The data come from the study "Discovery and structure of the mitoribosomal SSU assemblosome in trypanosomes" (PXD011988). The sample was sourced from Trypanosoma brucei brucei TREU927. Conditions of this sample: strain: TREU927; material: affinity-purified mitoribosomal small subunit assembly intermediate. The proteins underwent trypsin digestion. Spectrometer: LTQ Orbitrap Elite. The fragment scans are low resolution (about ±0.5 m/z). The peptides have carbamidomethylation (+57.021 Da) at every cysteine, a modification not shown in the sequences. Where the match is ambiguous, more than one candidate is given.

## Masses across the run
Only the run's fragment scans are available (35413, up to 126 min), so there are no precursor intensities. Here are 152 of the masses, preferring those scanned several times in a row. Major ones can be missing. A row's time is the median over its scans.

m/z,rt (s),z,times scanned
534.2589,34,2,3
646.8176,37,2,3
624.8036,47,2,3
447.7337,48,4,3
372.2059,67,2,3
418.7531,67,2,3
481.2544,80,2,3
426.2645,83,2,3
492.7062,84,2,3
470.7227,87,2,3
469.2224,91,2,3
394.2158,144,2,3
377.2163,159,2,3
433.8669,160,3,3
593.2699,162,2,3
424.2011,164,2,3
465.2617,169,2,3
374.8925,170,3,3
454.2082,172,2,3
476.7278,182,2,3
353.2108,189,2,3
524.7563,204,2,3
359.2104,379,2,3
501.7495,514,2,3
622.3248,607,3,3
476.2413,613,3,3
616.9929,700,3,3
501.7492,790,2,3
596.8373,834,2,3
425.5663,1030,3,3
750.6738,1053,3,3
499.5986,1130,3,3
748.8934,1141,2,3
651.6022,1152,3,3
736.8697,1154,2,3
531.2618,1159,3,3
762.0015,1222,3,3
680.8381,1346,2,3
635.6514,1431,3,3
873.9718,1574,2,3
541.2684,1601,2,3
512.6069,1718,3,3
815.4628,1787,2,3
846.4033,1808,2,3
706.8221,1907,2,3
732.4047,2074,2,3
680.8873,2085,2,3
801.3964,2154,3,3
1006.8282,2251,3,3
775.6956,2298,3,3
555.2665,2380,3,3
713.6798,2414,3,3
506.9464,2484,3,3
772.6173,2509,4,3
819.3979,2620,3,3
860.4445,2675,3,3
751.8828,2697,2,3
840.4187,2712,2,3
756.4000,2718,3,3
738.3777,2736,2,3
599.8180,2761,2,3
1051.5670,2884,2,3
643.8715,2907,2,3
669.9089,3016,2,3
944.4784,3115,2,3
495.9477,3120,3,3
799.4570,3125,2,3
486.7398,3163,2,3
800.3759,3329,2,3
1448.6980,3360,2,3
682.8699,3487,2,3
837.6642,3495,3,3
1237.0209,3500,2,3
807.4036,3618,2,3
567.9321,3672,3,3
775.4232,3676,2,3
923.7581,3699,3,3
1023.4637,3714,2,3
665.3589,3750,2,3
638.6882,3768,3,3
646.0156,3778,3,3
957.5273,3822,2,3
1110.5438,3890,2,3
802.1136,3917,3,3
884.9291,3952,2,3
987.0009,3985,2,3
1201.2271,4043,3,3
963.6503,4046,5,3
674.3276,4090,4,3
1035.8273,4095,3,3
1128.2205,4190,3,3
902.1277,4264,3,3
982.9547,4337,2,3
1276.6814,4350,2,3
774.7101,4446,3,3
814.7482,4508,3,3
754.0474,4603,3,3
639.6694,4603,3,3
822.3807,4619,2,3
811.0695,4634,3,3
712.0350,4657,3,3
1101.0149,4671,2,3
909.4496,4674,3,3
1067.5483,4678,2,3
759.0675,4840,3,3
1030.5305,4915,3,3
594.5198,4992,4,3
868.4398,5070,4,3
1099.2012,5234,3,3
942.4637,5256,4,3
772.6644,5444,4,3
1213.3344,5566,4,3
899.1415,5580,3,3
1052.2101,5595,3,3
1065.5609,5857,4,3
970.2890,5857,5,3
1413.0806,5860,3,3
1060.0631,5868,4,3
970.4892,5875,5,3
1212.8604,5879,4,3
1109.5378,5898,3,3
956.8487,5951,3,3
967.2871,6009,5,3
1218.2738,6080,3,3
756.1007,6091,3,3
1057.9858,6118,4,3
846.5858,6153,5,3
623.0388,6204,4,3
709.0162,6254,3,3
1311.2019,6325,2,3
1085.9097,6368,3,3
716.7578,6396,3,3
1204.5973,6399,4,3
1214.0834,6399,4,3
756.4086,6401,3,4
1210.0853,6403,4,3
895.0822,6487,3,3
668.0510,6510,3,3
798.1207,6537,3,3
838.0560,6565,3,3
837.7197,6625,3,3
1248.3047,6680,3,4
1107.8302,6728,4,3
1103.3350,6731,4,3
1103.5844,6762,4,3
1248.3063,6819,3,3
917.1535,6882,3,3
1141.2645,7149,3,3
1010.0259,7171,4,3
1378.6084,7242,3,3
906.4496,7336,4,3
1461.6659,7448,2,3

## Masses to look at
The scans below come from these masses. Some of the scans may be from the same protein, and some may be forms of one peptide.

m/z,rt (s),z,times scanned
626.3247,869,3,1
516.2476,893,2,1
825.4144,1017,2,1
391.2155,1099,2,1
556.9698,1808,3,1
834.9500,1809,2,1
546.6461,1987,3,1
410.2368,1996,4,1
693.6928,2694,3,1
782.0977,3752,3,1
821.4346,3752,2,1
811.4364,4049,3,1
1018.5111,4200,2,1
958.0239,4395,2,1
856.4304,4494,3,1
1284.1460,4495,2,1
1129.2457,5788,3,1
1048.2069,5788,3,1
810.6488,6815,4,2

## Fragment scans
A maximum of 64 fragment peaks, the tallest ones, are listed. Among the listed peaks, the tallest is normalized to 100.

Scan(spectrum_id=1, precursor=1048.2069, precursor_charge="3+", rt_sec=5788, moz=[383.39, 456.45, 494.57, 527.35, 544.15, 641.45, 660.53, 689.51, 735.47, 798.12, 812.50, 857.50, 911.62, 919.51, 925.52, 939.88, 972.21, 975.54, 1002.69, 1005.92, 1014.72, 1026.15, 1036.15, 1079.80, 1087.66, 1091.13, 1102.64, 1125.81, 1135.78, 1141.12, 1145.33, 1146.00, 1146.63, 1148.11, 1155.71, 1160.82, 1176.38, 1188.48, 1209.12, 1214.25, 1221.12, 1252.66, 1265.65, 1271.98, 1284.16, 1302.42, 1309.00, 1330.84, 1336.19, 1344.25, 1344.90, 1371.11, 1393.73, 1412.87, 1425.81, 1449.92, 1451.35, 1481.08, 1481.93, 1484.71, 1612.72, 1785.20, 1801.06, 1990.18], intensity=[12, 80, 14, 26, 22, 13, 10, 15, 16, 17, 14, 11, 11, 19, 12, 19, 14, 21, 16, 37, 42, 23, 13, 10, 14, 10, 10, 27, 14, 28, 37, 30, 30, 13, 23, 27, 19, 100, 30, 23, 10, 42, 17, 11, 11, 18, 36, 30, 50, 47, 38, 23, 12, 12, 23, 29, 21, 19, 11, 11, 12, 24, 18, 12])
Potential peptides:
  GIMNERPDALLYLNELLDDTTDLAPLAR, tentative, 60%
Labelled peaks:
456.45: y4
527.35: y5 +A
1036.15: b18 2+
1309.00: b23 2+
1344.25: b24 2+ +A
1484.71: b27 2+ +PLA
1014.72: y18-H2O 2+

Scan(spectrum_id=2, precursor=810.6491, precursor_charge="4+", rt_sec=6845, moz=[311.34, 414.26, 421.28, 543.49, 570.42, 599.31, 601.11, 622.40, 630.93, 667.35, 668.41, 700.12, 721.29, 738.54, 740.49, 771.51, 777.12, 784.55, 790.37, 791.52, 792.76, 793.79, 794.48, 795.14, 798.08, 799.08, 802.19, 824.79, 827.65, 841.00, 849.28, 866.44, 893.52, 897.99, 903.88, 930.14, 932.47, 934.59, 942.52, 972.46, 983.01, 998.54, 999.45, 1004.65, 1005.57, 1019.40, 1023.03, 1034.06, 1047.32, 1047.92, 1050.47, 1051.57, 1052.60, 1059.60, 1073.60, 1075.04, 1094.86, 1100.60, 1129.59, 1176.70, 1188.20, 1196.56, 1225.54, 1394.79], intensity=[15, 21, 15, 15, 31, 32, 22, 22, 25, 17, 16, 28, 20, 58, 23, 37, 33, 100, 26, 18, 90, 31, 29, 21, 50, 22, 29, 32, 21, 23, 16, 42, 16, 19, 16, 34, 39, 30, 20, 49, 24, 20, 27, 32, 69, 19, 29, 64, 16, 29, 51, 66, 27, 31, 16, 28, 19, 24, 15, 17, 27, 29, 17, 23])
Potential peptides: no peptide assigned

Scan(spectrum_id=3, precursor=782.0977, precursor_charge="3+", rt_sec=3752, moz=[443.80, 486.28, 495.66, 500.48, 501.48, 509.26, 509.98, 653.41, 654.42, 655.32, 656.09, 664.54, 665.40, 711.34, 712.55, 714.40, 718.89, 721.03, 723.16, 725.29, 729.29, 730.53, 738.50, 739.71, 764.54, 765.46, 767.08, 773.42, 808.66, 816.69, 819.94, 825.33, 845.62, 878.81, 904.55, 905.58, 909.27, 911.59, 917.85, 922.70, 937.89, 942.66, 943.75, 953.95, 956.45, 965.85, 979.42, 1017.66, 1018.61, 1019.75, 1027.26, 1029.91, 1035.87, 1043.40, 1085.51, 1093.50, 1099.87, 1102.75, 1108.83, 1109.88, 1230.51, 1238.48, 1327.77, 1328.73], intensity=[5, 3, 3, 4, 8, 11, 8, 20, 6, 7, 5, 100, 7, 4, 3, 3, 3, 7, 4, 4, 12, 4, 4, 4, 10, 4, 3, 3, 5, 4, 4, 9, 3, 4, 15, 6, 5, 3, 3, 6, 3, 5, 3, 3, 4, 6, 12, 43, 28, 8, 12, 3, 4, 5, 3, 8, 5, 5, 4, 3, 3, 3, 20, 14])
Potential peptides:
  ATTRYPTLIPEGSDLDLLLQK, fairly confident, 90%
Labelled peaks:
501.48: y4
1327.77: y12
664.54: y12 2+
721.03: y13 2+ +I
904.55: b8
1017.66: b9 +I
509.26: b9 2+
808.66: b15 2+
922.70: b17 2+ +DL
979.42: b18 2+ +L
773.42: b7-H2O
905.58: b8 M+1
1018.61: b9 M+1
1328.73: y12 M+1

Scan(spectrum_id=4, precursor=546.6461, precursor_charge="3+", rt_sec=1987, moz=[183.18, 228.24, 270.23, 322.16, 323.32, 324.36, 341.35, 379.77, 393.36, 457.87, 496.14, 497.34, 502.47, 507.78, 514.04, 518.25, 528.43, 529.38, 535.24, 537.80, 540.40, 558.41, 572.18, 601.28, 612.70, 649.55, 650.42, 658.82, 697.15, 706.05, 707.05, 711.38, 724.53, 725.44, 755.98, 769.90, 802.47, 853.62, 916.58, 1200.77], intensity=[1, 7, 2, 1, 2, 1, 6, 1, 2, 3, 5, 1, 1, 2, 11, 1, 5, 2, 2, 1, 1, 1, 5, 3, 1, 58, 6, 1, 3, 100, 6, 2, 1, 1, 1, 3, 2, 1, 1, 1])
Potential peptides:
  VKLPPLHELDVSYK, confident, 99%
Labelled peaks:
601.28: y10 2+
649.55: y11 2+ +P
706.05: y12 2+ +L
769.90: y13 2+ +K
228.24: b2 +VK
341.35: b3 +L
535.24: b5 +PP
457.87: b8 2+ +LHE
572.18: b10 2+ +LD
697.15: y12-H2O 2+
514.04: y13 3+ or b9 2+

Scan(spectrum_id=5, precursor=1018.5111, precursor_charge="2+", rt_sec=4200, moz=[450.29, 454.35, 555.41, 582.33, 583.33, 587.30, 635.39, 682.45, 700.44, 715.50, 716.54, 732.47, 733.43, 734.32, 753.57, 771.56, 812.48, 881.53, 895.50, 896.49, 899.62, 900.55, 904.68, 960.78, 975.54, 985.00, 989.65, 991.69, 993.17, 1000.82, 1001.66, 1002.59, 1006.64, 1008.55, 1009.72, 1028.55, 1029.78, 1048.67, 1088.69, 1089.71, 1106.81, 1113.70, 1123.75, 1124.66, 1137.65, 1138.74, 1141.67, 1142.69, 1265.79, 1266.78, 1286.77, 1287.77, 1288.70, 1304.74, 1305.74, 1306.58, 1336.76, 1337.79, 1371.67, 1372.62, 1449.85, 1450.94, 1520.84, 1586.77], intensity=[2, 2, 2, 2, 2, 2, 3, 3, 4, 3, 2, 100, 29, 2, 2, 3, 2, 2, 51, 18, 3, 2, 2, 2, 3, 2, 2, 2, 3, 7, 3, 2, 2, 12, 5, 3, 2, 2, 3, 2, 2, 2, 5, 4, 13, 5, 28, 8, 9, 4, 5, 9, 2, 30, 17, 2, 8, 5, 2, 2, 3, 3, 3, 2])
Potential peptides:
  TDGLEALAQEIYPGQQFR, confident, 99%
Labelled peaks:
450.29: y3 +QFR
635.39: y5 +GQ
732.47: y6 +P
895.50: y7 +Y
1008.55: y8 +I
1137.65: y9 +E
1265.79: y10 +Q
1336.76: y11 +A
1449.85: y12 +L
1520.84: y13 +A
700.44: b7
771.56: b8 +A
899.62: b9 +Q
1028.55: b10 +E
1141.67: b11 +I
1304.74: b12 +Y
715.50: y6-NH3
682.45: b7-H2O
881.53: b9-H2O
1123.75: b11-H2O
1286.77: b12-H2O
1287.77: b12-NH3
716.54: y6-NH3 M+1
733.43: y6 M+1
896.49: y7 M+1
1138.74: y9 M+1
1142.69: b11 M+1
1266.78: y10 M+1
1288.70: b12-NH3 M+1
1305.74: b12 M+1
1337.79: y11 M+1
1450.94: y12 M+1

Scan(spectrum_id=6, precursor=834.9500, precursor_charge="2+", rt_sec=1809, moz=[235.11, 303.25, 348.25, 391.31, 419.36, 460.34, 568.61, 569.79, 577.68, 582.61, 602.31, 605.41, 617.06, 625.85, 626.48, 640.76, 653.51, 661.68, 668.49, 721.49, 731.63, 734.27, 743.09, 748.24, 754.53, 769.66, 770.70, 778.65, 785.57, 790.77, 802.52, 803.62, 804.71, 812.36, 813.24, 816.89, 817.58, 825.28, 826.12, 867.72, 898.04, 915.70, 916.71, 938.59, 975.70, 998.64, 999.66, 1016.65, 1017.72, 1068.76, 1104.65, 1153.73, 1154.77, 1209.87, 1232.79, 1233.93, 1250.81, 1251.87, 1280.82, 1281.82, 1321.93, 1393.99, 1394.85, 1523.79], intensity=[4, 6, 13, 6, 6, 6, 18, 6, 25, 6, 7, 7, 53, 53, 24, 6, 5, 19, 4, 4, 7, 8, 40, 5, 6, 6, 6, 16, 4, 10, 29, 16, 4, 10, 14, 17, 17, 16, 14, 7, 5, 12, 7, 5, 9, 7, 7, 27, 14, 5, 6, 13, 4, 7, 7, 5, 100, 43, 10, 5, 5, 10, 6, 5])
Potential peptides:
  IAYAPHTIAEAAAIEK, confident, 99%
Labelled peaks:
460.34: y4
602.31: y6 +AA
731.63: y7 +E
802.52: y8 +A
915.70: y9 +I
1016.65: y10 +T
1153.73: y11 +H
577.68: y11 2+
1250.81: y12 +P
625.85: y12 2+
1321.93: y13 +A
661.68: y13 2+
743.09: y14 2+ +Y
778.65: y15 2+ +A
348.25: b3 +IAY
419.36: b4 +A
653.51: b6 +PH
754.53: b7 +T
938.59: b9 +IA
605.41: b12 2+ +EAA
1280.82: b13 +A
1393.99: b14 +I
785.57: y8-NH3
998.64: y10-H2O
999.66: y10-NH3
568.61: y11-H2O 2+
1232.79: y12-H2O
617.06: y12-H2O 2+
391.31: a4
803.62: y8 M+1
916.71: y9 M+1
1017.72: y10 M+1
1154.77: y11 M+1
1233.93: y12-H2O M+1
1251.87: y12 M+1
1281.82: b13 M+1
1394.85: b14 M+1

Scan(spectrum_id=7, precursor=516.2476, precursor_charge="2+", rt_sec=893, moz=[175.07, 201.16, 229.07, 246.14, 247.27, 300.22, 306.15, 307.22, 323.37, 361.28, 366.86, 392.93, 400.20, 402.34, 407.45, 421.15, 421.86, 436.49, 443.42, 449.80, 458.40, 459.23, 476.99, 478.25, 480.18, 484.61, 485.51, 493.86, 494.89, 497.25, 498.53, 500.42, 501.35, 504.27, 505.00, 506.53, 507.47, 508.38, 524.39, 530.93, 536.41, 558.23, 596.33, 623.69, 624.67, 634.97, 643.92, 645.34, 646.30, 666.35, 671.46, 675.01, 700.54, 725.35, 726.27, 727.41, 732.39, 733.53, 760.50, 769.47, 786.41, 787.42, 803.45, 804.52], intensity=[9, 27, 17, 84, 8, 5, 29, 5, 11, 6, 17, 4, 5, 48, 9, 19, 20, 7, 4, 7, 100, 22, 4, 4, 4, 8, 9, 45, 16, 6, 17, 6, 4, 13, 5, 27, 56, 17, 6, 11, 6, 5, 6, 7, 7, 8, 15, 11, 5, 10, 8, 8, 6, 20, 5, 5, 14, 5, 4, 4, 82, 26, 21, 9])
Potential peptides:
  DIASHFDAR, confident, 99%
Labelled peaks:
175.07: y1 +R
246.14: y2 +A
361.28: y3 +D
645.34: y5 +HF
323.37: y5 2+
732.39: y6 +S
366.86: y6 2+
803.45: y7 +A
402.34: y7 2+
229.07: b2 +DI
300.22: b3 +A
524.39: b5 +SH
671.46: b6 +F
786.41: b7 +D
201.16: a2
507.47: parent-H2O 2+
646.30: y5 M+1
733.53: y6 M+1
787.42: b7 M+1
804.52: y7 M+1

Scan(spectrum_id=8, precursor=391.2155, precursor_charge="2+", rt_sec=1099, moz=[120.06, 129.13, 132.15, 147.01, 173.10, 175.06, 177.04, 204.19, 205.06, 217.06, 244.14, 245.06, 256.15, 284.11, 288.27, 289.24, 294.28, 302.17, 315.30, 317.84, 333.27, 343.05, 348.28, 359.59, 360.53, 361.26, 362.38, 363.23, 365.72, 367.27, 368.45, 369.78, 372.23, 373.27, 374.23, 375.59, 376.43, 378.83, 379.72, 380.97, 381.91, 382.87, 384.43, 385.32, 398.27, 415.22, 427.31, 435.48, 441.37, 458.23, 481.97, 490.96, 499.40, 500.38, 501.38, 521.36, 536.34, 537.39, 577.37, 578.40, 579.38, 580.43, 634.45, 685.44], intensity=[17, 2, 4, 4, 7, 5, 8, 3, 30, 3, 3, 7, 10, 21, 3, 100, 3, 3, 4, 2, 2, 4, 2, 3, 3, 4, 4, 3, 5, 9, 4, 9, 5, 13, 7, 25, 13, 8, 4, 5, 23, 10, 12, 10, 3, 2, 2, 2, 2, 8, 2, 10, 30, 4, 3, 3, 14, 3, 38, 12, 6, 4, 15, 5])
Potential peptides:
  FGPLYGK, confident, 99%
Labelled peaks:
204.19: y2 +GK
367.27: y3 +Y
577.37: y5 +PL
289.24: y5 2+
634.45: y6 +G
205.06: b2 +FG
302.17: b3 +P
415.22: b4 +L
578.40: b5 +Y
129.13: y1-H2O
284.11: b3-H2O
579.38: b5 M+1

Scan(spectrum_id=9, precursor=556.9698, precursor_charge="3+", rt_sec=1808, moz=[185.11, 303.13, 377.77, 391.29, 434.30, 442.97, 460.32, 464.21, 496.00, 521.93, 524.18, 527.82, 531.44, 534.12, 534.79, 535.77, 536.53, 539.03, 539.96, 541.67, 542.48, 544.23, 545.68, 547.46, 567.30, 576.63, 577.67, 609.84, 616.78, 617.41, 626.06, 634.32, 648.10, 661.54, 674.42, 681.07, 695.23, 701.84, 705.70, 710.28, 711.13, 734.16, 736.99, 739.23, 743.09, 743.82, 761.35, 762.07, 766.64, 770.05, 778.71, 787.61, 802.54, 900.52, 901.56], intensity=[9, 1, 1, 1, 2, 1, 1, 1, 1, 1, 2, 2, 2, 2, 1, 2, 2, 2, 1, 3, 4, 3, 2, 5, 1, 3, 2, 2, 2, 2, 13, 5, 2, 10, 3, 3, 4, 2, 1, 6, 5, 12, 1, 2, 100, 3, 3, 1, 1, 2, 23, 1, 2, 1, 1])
Same neutral mass as scan 6, at another charge and at about the same time. The peaks in common include scan 6's y12 2+, y13 2+, y14 2+ and y15 2+.
Potential peptides:
  IAYAPHTIAEAAAIEK, confident, 99%
Labelled peaks:
626.06: y12 2+
661.54: y13 2+ +A
743.09: y14 2+ +Y
778.71: y15 2+ +A
185.11: b2 +IA
734.16: y14-H2O 2+

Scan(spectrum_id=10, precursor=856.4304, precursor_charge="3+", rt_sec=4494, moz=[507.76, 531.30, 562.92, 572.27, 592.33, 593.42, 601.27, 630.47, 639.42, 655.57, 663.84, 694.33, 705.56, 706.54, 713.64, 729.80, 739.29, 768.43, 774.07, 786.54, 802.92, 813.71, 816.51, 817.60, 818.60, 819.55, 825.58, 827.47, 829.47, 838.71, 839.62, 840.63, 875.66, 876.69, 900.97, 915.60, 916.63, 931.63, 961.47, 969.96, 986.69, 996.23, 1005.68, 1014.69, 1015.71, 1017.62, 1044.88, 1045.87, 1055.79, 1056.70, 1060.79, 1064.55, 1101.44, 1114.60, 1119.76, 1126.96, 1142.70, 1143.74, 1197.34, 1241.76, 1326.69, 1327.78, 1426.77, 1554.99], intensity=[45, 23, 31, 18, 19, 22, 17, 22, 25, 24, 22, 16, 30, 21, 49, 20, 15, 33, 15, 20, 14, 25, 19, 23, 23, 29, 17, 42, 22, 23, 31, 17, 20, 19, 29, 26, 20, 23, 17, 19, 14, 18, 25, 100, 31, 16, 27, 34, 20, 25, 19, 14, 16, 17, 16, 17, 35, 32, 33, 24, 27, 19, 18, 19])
Potential peptides:
  YIYPACFPNSLVQPTWVVDAAR, confident, 99%
Labelled peaks:
531.30: y5
630.47: y6 +V
816.51: y7 +W
1014.69: y9 +PT
507.76: y9 2+
1142.70: y10 +Q
1241.76: y11 +V
1064.55: y19 2+
768.43: b6
915.60: b7 +F
1326.69: b11
663.84: b11 2+
713.64: b12 2+ +V
1197.34: b21 2+
1055.79: y19-H2O 2+
1015.71: y9 M+1
1143.74: y10 M+1
1327.78: b11 M+1

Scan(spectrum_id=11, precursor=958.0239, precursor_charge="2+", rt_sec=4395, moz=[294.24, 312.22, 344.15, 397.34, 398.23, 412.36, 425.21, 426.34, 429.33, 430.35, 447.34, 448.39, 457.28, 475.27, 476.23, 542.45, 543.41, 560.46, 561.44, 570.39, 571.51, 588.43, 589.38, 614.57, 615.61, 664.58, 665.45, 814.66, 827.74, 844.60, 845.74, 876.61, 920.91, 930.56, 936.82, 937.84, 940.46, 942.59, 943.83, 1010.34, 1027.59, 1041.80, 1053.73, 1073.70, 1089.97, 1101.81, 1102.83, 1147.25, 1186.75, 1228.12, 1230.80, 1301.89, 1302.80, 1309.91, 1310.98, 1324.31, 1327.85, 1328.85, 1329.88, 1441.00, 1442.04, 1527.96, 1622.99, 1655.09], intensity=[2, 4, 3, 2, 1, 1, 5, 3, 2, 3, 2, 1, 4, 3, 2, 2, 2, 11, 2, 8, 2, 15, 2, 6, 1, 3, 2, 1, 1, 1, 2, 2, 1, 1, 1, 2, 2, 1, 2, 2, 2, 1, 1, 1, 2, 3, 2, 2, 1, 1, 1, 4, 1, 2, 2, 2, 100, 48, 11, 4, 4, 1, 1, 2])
Against scan 3, this peptide measures about 429.24 Da lighter. Recurring here: that scan's y12 and y12 2+. Shifted by that mass: scan 3's b8 to 475.27 (b4 here), b9 to 588.43 (b5 here).
Potential peptides:
  YPTLIPEGSDLDLLLQK, confident, 99%
Labelled peaks:
614.57: y5
1101.81: y10
1327.85: y12 +PE
664.58: y12 2+
1441.00: y13 +I
876.61: y16 2+ +PTL
475.27: b4
588.43: b5 +I
1301.89: b12
1027.59: y9-NH3
1309.91: y12-H2O
344.15: b3-H2O
457.28: b4-H2O
570.39: b5-H2O
940.46: b9-H2O
560.46: a5
571.51: b5-H2O M+1
589.38: b5 M+1
615.61: y5 M+1
1102.83: y10 M+1
1302.80: b12 M+1
1310.98: y12-H2O M+1
1328.85: y12 M+1

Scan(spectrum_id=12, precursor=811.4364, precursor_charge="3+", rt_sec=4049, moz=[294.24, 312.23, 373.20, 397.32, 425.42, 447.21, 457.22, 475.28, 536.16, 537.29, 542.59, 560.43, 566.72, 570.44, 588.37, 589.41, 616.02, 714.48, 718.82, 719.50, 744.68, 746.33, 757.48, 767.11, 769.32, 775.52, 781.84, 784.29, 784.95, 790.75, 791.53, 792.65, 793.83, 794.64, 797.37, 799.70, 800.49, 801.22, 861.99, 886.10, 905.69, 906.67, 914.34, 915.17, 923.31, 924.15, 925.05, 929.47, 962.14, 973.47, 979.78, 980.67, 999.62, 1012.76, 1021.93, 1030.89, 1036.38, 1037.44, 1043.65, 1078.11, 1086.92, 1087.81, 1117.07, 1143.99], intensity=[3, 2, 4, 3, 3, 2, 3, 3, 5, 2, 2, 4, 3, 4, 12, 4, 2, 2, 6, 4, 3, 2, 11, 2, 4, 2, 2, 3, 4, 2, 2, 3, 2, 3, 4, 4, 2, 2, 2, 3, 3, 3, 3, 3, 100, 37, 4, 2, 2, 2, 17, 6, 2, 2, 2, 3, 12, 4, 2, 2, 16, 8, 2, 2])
Compared with scan 11, the neutral mass is about 517.25 Da heavier. Shared peaks include that scan's b4 and b5. Shifted by that mass, divided by the ion's charge: scan 11's y12 2+ to 923.31 (y16 2+ here).
Potential peptides:
  YPTLIPEGSDLDLLLQKYPEK, confident, 99%
Labelled peaks:
373.20: y3 +PEK
923.31: y16 2+
979.78: y17 2+ +I
1036.38: y18 2+ +L
1086.92: y19 2+ +T
757.48: y20 3+ +P
475.28: b4
588.37: b5 +I
457.22: b4-H2O
570.44: b5-H2O
589.41: b5 M+1

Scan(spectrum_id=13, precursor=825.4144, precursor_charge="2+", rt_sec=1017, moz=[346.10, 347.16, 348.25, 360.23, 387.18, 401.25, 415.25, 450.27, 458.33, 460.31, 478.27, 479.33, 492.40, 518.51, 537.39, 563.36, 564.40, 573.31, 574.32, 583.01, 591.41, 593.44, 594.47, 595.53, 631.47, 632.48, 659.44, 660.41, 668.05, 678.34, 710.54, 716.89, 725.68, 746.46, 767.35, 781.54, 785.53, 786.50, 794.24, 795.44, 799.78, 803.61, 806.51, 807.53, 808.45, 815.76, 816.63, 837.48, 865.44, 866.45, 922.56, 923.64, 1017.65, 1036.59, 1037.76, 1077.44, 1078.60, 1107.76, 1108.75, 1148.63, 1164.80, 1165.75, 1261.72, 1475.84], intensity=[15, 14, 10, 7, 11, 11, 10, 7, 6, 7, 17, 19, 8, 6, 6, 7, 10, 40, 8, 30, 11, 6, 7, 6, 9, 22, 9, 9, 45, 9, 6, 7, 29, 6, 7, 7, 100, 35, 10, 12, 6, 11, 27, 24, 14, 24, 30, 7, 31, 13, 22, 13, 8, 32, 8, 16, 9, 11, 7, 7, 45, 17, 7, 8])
Potential peptides:
  AEDAVGANHPDATIIR, confident, 99%
Labelled peaks:
401.25: y3 +IIR
573.31: y5 +AT
785.53: y7 +PD
922.56: y8 +H
1036.59: y9 +N
1107.76: y10 +A
1164.80: y11 +G
583.01: y11 2+
632.48: y12 2+ +V
668.05: y13 2+ +A
725.68: y14 2+ +D
387.18: b4
865.44: b9
1077.44: b11 +PD
1148.63: b12 +A
1475.84: b15 +TII
458.33: a5
837.48: a9
816.63: parent-H2O 2+
574.32: y5 M+1
786.50: y7 M+1
866.45: b9 M+1
923.64: y8 M+1
1037.76: y9 M+1
1078.60: b11 M+1
1108.75: y10 M+1
1165.75: y11 M+1

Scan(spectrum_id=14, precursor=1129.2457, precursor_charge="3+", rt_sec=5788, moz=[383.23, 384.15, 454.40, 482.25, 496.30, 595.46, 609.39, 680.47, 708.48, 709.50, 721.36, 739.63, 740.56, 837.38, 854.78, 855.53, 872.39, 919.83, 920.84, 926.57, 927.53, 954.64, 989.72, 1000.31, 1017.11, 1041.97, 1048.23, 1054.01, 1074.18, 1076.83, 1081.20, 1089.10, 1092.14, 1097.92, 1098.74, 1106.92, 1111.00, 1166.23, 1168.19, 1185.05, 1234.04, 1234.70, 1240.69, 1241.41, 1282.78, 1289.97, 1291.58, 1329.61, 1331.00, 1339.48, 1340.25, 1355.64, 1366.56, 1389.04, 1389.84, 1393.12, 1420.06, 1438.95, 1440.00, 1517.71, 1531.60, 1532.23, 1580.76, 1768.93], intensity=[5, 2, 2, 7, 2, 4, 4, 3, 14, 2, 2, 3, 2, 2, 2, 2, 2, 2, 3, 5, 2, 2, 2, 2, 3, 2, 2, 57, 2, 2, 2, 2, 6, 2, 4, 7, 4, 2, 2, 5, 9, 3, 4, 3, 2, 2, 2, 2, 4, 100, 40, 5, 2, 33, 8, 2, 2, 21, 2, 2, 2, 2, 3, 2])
Potential peptides:
  LLPWVVPN[+0.9840]PWFDDNWIVTYELDQVNRR, tentative, 60%
  LLPWVVPNPWFDDNWIVTYELDQVNRR with an M+1 precursor, doubtful, 5%
Labelled peaks (first sequence):
1092.14: y17 2+
1185.05: y18 2+ +W
1234.04: y19 2+ +P
1339.48: y21 2+ +PN[+0.9840]
1389.04: y22 2+ +V
926.57: y22 3+
1438.95: y23 2+ +V
1054.01: y25 3+ +PW
609.39: b5
708.48: b6 +V
1580.76: b13
1234.70: b20-H2O 2+
680.47: a6
709.50: b6 M+1

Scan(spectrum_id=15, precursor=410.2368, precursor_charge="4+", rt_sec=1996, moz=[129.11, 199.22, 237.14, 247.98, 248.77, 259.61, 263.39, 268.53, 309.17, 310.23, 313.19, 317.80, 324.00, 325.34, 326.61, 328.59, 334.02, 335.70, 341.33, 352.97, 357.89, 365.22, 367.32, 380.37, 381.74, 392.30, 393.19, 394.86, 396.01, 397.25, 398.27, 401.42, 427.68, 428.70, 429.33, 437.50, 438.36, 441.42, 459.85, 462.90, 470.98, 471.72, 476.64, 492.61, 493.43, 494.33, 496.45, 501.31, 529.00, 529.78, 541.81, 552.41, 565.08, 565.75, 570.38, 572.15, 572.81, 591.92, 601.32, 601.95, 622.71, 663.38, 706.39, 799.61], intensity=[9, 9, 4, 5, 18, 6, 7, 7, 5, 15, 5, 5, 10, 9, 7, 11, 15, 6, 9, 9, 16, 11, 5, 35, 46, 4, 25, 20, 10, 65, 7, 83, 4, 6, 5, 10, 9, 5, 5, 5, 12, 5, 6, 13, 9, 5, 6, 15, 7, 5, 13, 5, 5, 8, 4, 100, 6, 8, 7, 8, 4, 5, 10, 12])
Potential peptides:
  VKLPPLHELDVSYK, confident, 99%
Labelled peaks:
310.23: y2 +YK
397.25: y3 +S
199.22: y3 2+
248.77: y4 2+ +V
552.41: y9 2+
341.33: b3 +VKL
393.19: b7 2+
572.15: b10 2+ +ELD
381.74: b10 3+
129.11: y1-H2O
591.92: y10-H2O 2+
398.27: y3 M+1

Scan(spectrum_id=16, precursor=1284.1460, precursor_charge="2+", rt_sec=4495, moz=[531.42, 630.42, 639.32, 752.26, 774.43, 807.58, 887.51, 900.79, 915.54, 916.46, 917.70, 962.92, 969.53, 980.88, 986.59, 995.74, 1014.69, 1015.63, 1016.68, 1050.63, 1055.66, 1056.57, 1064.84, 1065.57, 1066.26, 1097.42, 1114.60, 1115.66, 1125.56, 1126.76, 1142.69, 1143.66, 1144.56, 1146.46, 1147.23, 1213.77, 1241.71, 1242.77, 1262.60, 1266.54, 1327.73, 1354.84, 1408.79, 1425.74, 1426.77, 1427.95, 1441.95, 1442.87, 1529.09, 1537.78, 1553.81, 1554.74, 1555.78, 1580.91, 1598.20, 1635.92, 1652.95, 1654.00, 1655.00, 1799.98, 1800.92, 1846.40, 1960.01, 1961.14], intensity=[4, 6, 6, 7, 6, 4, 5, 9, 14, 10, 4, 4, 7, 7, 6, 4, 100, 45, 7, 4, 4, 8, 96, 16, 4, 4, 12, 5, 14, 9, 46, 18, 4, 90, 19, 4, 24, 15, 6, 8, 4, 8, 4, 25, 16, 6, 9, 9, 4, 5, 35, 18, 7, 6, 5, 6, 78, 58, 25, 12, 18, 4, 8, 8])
The same neutral mass as scan 10, at another charge and at about the same time. Shared peaks include that scan's b7, y5, y6, y9, y10, y11 and y19 2+.
Potential peptides:
  YIYPACFPNSLVQPTWVVDAAR, confident, 99%
Labelled peaks:
531.42: y5
630.42: y6 +V
1014.69: y9 +PTW
1142.69: y10 +Q
1241.71: y11 +V
1354.84: y12 +L
1441.95: y13 +S
1652.95: y15 +PN
1799.98: y16 +F
900.79: y16 2+
1960.01: y17 +C
1064.84: y19 2+ +PA
1146.46: y20 2+ +Y
915.54: b7
1213.77: b10 +PNS
1425.74: b12 +LV
1553.81: b13 +Q
1125.56: y10-NH3
1537.78: y14-H2O
1635.92: y15-NH3
1055.66: y19-H2O 2+
1408.79: b12-NH3
887.51: a7
916.46: b7 M+1
1015.63: y9 M+1
1126.76: y10-NH3 M+1
1143.66: y10 M+1
1242.77: y11 M+1
1426.77: b12 M+1
1442.87: y13 M+1
1554.74: b13 M+1
1654.00: y15 M+1
1961.14: y17 M+1

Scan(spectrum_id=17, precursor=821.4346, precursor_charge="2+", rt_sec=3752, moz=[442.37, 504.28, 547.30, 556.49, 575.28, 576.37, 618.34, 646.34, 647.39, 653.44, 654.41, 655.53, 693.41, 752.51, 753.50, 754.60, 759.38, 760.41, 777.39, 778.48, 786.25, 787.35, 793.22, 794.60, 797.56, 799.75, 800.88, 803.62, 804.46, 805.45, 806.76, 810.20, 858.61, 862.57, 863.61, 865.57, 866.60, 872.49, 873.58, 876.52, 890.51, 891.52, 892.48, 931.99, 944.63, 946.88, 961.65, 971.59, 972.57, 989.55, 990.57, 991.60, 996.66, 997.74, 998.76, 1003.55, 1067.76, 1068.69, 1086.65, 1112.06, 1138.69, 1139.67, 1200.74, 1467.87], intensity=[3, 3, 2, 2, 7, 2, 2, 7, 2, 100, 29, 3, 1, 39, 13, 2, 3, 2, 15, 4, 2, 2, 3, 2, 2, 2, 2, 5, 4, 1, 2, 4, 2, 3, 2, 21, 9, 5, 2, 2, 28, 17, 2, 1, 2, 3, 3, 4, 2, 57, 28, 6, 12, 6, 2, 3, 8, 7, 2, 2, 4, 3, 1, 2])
Potential peptides:
  GPYWAAMLVPNPAVR, confident, 99%
Labelled peaks:
442.37: y4
653.44: y6 +PN
752.51: y7 +V
865.57: y8 +L
996.66: y9 +M
1067.76: y10 +A
1138.69: y11 +A
793.22: y14 2+ +PYW
504.28: b4
575.28: b5 +A
646.34: b6 +A
777.39: b7 +M
890.51: b8 +L
989.55: b9 +V
759.38: b7-H2O
872.49: b8-H2O
971.59: b9-H2O
547.30: a5
618.34: a6
862.57: a8
961.65: a9
576.37: b5 M+1
647.39: b6 M+1
654.41: y6 M+1
753.50: y7 M+1
778.48: b7 M+1
866.60: y8 M+1
873.58: b8-H2O M+1
891.52: b8 M+1
972.57: b9-H2O M+1
990.57: b9 M+1
997.74: y9 M+1
1139.67: y11 M+1

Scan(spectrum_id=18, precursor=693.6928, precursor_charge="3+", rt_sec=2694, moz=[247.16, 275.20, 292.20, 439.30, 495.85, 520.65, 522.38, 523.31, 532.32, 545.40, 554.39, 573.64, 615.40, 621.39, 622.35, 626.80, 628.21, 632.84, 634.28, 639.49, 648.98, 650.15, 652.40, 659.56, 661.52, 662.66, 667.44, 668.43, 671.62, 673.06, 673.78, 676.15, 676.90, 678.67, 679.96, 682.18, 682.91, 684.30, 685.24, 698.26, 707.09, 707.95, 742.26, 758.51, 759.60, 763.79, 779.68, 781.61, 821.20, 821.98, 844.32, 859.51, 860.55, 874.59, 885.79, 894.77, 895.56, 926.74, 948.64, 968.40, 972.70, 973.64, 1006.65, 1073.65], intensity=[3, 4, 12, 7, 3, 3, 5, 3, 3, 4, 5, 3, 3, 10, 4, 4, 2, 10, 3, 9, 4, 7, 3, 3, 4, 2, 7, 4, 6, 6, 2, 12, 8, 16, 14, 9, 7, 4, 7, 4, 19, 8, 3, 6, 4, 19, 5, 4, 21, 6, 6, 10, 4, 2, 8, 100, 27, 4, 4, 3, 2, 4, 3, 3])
Potential peptides:
  YKFDLGGPQTLTHVEAFR, confident, 99%
Labelled peaks:
522.38: y4
621.39: y5 +V
758.51: y6 +H
859.51: y7 +T
972.70: y8 +L
1073.65: y9 +T
678.67: y12 2+ +GPQ
707.09: y13 2+ +G
763.79: y14 2+ +L
821.20: y15 2+ +D
894.77: y16 2+ +F
292.20: b2 +YK
439.30: b3 +F
667.44: b5 +DL
1006.65: b9
661.52: b12 2+ +TLT
275.20: b2-NH3
639.49: y17 3+ or a5
622.35: y5 M+1
668.43: b5 M+1

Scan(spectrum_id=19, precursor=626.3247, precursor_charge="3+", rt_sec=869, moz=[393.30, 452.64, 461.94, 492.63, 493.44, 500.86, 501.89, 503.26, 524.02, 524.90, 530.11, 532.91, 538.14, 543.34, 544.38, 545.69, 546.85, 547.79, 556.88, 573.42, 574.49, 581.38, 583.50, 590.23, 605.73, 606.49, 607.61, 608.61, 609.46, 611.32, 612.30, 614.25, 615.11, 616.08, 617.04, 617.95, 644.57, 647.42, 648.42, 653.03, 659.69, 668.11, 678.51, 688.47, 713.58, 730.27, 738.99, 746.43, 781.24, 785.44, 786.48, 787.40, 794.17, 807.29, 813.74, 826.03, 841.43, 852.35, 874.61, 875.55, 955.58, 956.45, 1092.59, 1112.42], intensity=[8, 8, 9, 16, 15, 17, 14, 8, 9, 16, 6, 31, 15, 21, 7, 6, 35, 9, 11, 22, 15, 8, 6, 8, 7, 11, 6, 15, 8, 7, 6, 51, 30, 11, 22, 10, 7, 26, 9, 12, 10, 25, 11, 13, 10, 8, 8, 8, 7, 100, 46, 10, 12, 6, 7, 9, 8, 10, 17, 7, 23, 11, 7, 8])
Relative to scan 13, this peptide measures about 227.14 Da heavier. Recurring here: scan 13's y5, y7 and y13 2+. Moved by the same mass: scan 13's b4 to 614.25 (b6 here), b9 to 1092.59 (b11 here).
Potential peptides:
  ARAEDAVGANHPDATIIR, confident, 99%
Labelled peaks:
573.42: y5
688.47: y6 +D
785.44: y7 +P
393.30: y7 2+
461.94: y8 2+ +H
668.11: y13 2+
543.34: b5
614.25: b6 +A
713.58: b7 +V
841.43: b9 +GA
955.58: b10 +N
1092.59: b11 +H
546.85: b11 2+
653.03: b13 2+ +PD
738.99: b15 2+ +AT
852.35: b17 2+ +II
544.38: b5 M+1
786.48: y7 M+1
956.45: b10 M+1

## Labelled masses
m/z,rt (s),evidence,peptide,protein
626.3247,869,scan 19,ARAEDAVGANHPDATIIR,3-beta hydroxysteroid dehydrogenase/isomerase domain-containing protein (Q388N6)
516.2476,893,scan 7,DIASHFDAR,3-beta hydroxysteroid dehydrogenase/isomerase domain-containing protein (Q388N6)
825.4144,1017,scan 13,AEDAVGANHPDATIIR,3-beta hydroxysteroid dehydrogenase/isomerase domain-containing protein (Q388N6)
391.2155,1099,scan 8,FGPLYGK,3-beta hydroxysteroid dehydrogenase/isomerase domain-containing protein (Q388N6)
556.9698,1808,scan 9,IAYAPHTIAEAAAIEK,3-beta hydroxysteroid dehydrogenase/isomerase domain-containing protein (Q388N6)
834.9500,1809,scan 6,IAYAPHTIAEAAAIEK,3-beta hydroxysteroid dehydrogenase/isomerase domain-containing protein (Q388N6)
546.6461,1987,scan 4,VKLPPLHELDVSYK,3-beta hydroxysteroid dehydrogenase/isomerase domain-containing protein (Q388N6)
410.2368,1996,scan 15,VKLPPLHELDVSYK,3-beta hydroxysteroid dehydrogenase/isomerase domain-containing protein (Q388N6)
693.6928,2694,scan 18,YKFDLGGPQTLTHVEAFR,3-beta hydroxysteroid dehydrogenase/isomerase domain-containing protein (Q388N6)
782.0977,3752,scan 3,ATTRYPTLIPEGSDLDLLLQK,3-beta hydroxysteroid dehydrogenase/isomerase domain-containing protein (Q388N6)
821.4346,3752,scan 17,GPYWAAMLVPNPAVR,3-beta hydroxysteroid dehydrogenase/isomerase domain-containing protein (Q388N6)
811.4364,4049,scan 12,YPTLIPEGSDLDLLLQKYPEK,3-beta hydroxysteroid dehydrogenase/isomerase domain-containing protein (Q388N6)
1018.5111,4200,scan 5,TDGLEALAQEIYPGQQFR,3-beta hydroxysteroid dehydrogenase/isomerase domain-containing protein (Q388N6)
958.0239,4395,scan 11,YPTLIPEGSDLDLLLQK,3-beta hydroxysteroid dehydrogenase/isomerase domain-containing protein (Q388N6)
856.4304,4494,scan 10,YIYPACFPNSLVQPTWVVDAAR,3-beta hydroxysteroid dehydrogenase/isomerase domain-containing protein (Q388N6)
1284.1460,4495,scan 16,YIYPACFPNSLVQPTWVVDAAR,3-beta hydroxysteroid dehydrogenase/isomerase domain-containing protein (Q388N6)
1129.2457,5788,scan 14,LLPWVVPN[+0.9840]PWFDDNWIVTYELDQVNRR (uncertain),"3-beta hydroxysteroid dehydrogenase/isomerase domain-containing protein (Q388N6), if the peptide is right"
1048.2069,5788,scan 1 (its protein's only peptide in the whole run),GIMNERPDALLYLNELLDDTTDLAPLAR (uncertain),"Adrenodoxin reductase, putative (Q38C21), if the peptide is right (rests on one peptide)"
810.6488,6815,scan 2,not assigned,-

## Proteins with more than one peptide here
- Scans 3, 4, 5, 6, 7, 8, 9, 10, 11, 12, 13, 15, 16, 17, 18 and 19: 13 peptides of 3-beta hydroxysteroid dehydrogenase/isomerase domain-containing protein (Tb10.05.0070, Q388N6). These scans cover residues 66-80, 124-148, 231-255, 265-286, 300-326, 381-396, 399-412 and 446-463 of its 485 residues. Scan 14 may belong here too.